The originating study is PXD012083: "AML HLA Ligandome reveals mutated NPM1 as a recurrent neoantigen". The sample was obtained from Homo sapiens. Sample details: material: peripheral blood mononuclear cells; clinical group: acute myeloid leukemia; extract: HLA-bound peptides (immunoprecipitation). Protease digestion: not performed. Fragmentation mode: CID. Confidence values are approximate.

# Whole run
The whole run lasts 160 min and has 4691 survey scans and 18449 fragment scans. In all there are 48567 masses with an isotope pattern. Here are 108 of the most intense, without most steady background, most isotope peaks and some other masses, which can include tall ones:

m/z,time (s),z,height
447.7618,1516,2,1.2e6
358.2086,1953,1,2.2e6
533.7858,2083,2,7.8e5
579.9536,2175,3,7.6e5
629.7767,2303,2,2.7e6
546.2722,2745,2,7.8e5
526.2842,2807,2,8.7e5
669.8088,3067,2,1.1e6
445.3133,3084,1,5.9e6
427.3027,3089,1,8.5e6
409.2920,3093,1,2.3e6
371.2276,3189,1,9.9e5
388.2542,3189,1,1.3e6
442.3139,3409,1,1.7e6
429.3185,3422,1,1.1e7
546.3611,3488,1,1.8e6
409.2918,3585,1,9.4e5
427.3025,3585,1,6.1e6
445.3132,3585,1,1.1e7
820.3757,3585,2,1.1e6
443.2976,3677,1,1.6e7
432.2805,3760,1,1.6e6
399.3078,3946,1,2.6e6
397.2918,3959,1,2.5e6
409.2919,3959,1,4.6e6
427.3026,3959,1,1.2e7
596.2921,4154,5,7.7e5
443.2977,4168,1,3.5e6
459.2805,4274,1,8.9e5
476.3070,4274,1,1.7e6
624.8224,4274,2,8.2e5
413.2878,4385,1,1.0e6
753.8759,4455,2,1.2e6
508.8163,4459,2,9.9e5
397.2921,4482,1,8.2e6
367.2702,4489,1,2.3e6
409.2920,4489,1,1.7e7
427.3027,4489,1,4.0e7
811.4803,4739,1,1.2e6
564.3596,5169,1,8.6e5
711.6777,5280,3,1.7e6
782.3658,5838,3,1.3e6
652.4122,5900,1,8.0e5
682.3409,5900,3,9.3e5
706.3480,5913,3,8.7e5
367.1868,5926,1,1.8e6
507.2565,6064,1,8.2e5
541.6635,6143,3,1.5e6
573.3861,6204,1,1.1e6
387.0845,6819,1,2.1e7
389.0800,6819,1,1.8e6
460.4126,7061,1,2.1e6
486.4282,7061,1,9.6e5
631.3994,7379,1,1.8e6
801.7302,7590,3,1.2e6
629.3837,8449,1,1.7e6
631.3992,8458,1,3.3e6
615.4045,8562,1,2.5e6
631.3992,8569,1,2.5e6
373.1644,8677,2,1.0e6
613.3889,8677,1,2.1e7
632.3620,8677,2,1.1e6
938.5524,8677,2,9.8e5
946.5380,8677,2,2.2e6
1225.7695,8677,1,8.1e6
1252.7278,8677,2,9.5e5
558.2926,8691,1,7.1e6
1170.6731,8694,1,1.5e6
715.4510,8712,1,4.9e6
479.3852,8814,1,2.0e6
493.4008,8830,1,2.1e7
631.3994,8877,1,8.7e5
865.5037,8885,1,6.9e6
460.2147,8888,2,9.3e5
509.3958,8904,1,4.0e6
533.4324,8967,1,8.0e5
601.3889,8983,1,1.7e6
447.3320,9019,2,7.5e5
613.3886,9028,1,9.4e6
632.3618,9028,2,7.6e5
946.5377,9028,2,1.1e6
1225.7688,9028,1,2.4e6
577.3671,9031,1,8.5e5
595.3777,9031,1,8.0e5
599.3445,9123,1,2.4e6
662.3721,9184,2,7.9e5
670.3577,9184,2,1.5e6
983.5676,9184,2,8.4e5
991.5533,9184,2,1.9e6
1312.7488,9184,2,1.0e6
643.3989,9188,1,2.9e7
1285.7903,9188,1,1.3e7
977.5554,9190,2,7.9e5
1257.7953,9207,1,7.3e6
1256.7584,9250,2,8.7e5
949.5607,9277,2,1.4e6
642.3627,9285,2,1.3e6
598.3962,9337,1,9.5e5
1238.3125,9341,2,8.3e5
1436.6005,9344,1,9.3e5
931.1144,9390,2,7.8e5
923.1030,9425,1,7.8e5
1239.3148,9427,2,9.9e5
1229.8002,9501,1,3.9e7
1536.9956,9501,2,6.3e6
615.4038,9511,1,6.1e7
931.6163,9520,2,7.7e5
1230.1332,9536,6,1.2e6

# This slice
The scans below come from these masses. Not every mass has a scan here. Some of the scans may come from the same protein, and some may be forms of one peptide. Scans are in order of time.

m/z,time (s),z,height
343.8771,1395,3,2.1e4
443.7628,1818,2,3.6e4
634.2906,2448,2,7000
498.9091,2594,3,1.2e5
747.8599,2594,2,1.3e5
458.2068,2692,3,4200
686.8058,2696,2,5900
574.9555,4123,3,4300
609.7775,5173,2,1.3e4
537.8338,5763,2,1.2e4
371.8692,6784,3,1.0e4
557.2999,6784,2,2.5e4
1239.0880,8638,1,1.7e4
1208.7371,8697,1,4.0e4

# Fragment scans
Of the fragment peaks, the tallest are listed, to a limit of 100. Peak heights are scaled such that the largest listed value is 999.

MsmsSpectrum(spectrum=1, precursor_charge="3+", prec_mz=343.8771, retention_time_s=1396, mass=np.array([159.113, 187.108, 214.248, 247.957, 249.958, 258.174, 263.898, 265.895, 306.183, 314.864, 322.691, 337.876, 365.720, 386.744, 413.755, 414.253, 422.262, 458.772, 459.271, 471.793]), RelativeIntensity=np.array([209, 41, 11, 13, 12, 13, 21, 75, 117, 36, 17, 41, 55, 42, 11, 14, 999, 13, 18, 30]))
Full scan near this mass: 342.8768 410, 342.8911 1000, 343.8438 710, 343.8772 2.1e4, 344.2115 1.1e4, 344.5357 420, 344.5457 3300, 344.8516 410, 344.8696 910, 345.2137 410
Peak identities: 258.174 y4++; 322.691 y5++ +E; 386.744 y6++ +K; 422.262 y7++ +A; 471.793 y8++ +V; 314.864 y8+++; 187.108 b2+ +SV; 159.113 a2+; 337.876 p-H2O+++
Sequence: SVAKERARL (99%)
Protein: Prelamin-A/C (LMNA, P02545)

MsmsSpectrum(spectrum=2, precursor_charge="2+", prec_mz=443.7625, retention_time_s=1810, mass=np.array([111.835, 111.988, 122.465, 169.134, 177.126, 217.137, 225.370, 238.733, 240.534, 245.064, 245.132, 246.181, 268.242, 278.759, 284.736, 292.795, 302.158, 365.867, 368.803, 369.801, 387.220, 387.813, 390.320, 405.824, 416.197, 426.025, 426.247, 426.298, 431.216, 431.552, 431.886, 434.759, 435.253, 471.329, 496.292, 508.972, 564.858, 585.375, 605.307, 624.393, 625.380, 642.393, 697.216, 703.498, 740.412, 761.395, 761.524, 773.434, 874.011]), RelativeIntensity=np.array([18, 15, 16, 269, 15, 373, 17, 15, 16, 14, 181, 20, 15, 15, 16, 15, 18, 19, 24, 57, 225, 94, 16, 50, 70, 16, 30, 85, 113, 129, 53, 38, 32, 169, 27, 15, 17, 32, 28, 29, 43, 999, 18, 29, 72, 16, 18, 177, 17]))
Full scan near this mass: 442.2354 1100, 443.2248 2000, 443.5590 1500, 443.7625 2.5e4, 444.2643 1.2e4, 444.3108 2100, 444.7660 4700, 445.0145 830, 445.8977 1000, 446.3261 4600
Peak identities: 246.181 y2+ +VK; 471.329 y4+ +PK; 585.375 y5+ +N; 642.393 y6+ +G; 773.434 y7+ +M; 387.220 y7++; 245.132 b2+ +IM; 416.197 b4+ +GN; 740.412 b7+ +PKV; 217.137 a2+; 434.759 p-H2O++; 435.253 p-NH3++
Sequence: IMGNPKVK (99%)
Protein: Hemoglobin subunit gamma-2 (HBG2, P69892) (or a close relative)

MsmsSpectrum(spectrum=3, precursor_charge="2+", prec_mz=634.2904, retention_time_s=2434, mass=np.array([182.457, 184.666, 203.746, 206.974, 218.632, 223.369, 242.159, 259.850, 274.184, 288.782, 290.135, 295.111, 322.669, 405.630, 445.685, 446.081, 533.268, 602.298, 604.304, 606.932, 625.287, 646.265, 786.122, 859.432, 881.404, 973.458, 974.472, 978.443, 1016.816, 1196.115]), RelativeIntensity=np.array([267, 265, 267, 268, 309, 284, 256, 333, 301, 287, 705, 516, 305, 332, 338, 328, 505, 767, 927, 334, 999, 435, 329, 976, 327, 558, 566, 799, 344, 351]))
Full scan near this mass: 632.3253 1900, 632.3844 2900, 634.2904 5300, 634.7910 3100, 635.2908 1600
Peak identities: 290.135 y3+ +PSS; 533.268 y5+ +SR; 604.304 y6+ +A; 859.432 y9+ +PGT; 973.458 y11+ +GG; 295.111 b2+ +M(ox)F; 978.443 b10+; 646.265 b7-H2O+; 625.287 p-H2O++
Sequence: M(ox)FGGPGTASRPSS (90%)
Protein: Vimentin (VIM, P08670)

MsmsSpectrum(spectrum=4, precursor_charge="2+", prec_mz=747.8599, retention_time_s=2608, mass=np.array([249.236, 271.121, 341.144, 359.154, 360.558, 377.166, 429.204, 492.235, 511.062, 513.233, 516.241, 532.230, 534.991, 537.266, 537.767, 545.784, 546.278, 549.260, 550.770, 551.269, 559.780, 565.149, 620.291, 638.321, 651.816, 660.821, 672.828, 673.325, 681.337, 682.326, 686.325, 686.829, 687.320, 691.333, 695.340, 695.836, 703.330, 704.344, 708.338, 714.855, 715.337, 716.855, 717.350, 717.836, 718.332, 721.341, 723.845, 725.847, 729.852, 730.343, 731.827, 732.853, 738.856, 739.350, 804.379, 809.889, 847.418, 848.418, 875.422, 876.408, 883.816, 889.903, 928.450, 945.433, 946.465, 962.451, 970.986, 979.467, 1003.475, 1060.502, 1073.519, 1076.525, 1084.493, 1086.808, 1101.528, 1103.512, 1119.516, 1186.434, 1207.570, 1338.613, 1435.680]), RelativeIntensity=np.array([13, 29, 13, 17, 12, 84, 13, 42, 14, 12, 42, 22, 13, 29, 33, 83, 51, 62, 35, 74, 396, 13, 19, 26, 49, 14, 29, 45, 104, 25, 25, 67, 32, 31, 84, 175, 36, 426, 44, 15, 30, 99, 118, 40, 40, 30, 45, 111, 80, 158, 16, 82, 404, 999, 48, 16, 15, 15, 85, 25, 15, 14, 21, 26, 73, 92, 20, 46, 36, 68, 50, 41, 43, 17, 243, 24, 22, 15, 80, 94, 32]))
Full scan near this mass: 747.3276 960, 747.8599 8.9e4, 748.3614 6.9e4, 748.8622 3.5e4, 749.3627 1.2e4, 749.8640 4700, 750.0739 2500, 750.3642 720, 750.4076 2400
Peak identities: 377.166 y4+; 620.291 y6+ +SR; 691.333 y7+ +A; 946.465 y10+ +PGT; 1003.475 y11+ +G; 1060.502 y12+ +G; 1207.570 y13+ +F; 1338.613 y14+ +M; 492.235 b4+; 549.260 b5+ +G; 703.330 b7+ +PG; 804.379 b8+ +T; 875.422 b9+ +A; 962.451 b10+ +S; 559.780 b11++ +R; 651.816 b13++ +PS; 695.340 b14++ +S; 359.154 y4-H2O+; 516.241 y5-NH3+; 673.325 y7-H2O+; 928.450 y10-H2O+; 271.121 b2-NH3+; 532.230 b5-NH3+; 429.204 b9-H2O++; 945.433 b10-NH3+; 1101.528 b11-NH3+; 550.770 b11-H2O++; 551.269 b11-NH3++; 686.325 b14-H2O++; 686.829 b14-NH3++; 847.418 a9+; 738.856 p-H2O++; 739.350 p-NH3++; 848.418 a9+ iso1
Sequence: RMFGGPGTASRPSSS (99%)
Protein: Vimentin (VIM, P08670)

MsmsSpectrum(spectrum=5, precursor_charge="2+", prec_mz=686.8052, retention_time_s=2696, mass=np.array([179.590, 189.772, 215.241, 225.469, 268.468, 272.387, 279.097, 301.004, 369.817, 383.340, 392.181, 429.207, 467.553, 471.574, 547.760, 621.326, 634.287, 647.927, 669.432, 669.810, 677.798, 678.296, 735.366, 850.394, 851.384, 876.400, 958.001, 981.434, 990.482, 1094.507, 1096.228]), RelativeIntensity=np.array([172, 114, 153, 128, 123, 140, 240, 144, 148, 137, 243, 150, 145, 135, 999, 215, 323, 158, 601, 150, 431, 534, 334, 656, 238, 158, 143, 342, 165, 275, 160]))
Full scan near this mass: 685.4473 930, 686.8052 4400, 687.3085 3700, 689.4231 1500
Peak identities: 621.326 y6+; 735.366 y7+ +N; 850.394 y8+ +D; 981.434 y9+ +M; 1094.507 y10+ +L; 547.760 y10++; 279.097 b2+ +YD; 392.181 b3+ +L; 634.287 b11++; 677.798 p-H2O++; 678.296 p-NH3++
Sequence: YDLMDNKDKGSS (99%)
Protein: Extended synaptotagmin-1 (ESYT1, Q9BSJ8)

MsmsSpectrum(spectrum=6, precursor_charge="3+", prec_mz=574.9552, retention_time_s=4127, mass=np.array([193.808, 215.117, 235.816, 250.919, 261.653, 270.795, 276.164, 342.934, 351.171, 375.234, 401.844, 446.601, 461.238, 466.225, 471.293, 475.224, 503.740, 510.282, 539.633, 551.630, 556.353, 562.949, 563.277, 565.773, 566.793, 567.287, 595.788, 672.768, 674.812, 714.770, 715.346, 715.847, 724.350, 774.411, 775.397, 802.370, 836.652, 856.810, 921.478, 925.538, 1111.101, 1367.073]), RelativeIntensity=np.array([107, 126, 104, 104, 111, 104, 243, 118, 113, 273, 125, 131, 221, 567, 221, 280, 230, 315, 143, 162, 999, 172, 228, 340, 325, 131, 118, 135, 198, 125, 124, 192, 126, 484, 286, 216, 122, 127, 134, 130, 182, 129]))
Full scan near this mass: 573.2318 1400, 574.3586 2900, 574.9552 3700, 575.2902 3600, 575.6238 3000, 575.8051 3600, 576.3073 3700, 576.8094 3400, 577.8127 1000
Peak identities: 276.164 y2+ +TR; 375.234 y3+ +V; 774.411 y7+; 921.478 y8+ +F; 461.238 y8++; 715.346 b9+; 802.370 b10+ +S; 475.224 b11++ +F; 503.740 b12++ +G; 674.812 b15++ +DNL; 724.350 b16++ +V; 471.293 y4-NH3+; 466.225 b11-H2O++; 715.847 b16-NH3++
Sequence: RSVGGSGGGSFGDNLVTR (90%)
Protein: Prelamin-A/C (LMNA, P02545)

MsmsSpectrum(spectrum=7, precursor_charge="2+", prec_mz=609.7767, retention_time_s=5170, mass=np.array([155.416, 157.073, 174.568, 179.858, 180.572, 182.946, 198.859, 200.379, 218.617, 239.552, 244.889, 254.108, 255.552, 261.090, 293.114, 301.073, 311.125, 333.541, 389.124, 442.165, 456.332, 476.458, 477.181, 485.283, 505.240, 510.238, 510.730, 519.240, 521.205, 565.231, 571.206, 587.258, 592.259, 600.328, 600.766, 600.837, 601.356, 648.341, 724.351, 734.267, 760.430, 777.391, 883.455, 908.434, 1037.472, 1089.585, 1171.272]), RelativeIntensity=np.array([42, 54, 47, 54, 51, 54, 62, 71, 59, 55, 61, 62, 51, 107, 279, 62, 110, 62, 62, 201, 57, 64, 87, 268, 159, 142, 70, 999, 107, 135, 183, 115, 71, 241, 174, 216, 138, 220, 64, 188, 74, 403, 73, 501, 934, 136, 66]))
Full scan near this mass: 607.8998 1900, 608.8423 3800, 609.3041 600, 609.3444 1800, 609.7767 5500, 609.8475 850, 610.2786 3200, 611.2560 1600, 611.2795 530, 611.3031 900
Peak identities: 311.125 y2+ +EY; 442.165 y3+ +M; 571.206 y4+ +E; 734.267 y5+ +Y; 485.283 b4+; 648.341 b5+ +Y; 777.391 b6+ +E; 908.434 b7+ +M; 1037.472 b8+ +E; 519.240 b8++; 293.114 y2-H2O+; 510.238 b8-H2O++; 510.730 b8-NH3++; 600.766 p-H2O++; 261.090 int EM
Sequence: SRIQYEMEY (99%)
Protein: Mitochondrial fission factor (MFF, Q9GZY8)

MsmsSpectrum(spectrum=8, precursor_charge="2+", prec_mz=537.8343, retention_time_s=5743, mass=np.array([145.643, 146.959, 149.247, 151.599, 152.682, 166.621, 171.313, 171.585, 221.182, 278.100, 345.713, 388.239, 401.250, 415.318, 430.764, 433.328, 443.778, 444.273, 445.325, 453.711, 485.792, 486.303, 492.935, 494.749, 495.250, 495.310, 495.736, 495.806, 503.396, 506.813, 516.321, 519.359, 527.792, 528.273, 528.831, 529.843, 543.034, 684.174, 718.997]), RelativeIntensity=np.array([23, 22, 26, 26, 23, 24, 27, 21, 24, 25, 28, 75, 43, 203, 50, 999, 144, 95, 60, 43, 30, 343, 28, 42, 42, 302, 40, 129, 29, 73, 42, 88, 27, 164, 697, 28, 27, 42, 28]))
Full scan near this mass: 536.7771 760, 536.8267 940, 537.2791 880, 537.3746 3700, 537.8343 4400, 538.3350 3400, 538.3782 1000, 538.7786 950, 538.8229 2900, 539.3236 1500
Peak identities: none
Sequence: none found

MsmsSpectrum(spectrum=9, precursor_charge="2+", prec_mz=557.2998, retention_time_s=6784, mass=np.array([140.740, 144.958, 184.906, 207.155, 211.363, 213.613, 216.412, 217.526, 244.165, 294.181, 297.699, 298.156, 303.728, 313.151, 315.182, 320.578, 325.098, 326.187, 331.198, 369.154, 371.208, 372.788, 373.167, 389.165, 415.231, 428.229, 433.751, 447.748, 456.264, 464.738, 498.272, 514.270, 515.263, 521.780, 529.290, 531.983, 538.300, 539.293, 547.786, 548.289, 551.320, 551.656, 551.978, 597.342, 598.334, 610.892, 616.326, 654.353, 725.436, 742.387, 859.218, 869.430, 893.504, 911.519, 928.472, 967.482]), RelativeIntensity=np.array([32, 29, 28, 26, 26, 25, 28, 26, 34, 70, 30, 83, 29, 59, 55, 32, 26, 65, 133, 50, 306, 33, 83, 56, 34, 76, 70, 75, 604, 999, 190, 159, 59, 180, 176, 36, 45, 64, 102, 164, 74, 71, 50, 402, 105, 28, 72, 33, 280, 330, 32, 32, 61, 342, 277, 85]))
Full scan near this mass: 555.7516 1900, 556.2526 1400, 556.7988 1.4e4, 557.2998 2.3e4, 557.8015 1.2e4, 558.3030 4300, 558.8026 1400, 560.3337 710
Peak identities: 294.181 y2+ +FK; 498.272 y4+ +GF; 597.342 y5+ +V; 725.436 y6+ +K; 911.519 y7+ +W; 456.264 y7++; 521.780 y8++ +M; 389.165 b3+ +AMW; 616.326 b5+ +KV; 967.482 b8+ +GFF; 447.748 y7-NH3++; 548.289 p-H2O++
Sequence: AMWKVGFFK (99%)
Protein: Integrin alpha-IIb (ITGA2B, P08514)

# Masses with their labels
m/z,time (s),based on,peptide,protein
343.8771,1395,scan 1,SVAKERARL,LMNA
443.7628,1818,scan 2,IMGNPKVK,HBG2 (or a close relative)
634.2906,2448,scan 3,M(ox)FGGPGTASRPSS,VIM
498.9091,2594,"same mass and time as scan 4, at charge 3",RMFGGPGTASRPSSS,VIM
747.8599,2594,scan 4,RMFGGPGTASRPSSS,VIM
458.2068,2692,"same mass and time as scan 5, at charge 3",YDLMDNKDKGSS,ESYT1
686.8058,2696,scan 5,YDLMDNKDKGSS,ESYT1
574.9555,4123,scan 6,RSVGGSGGGSFGDNLVTR,LMNA
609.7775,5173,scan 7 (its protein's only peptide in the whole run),SRIQYEMEY,MFF (rests on one peptide)
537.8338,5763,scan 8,unlabelled,-
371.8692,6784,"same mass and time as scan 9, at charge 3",AMWKVGFFK,ITGA2B
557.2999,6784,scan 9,AMWKVGFFK,ITGA2B
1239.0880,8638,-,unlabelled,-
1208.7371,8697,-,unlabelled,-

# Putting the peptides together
- Scans 1 and 6: 2 peptides of Prelamin-A/C (LMNA, P02545). These scans cover residues 94-102 and 627-644 of its 664 residues.
- Scans 3 and 4: 2 peptides of Vimentin (VIM, P08670). These scans cover residues 13-27 of its 466 residues.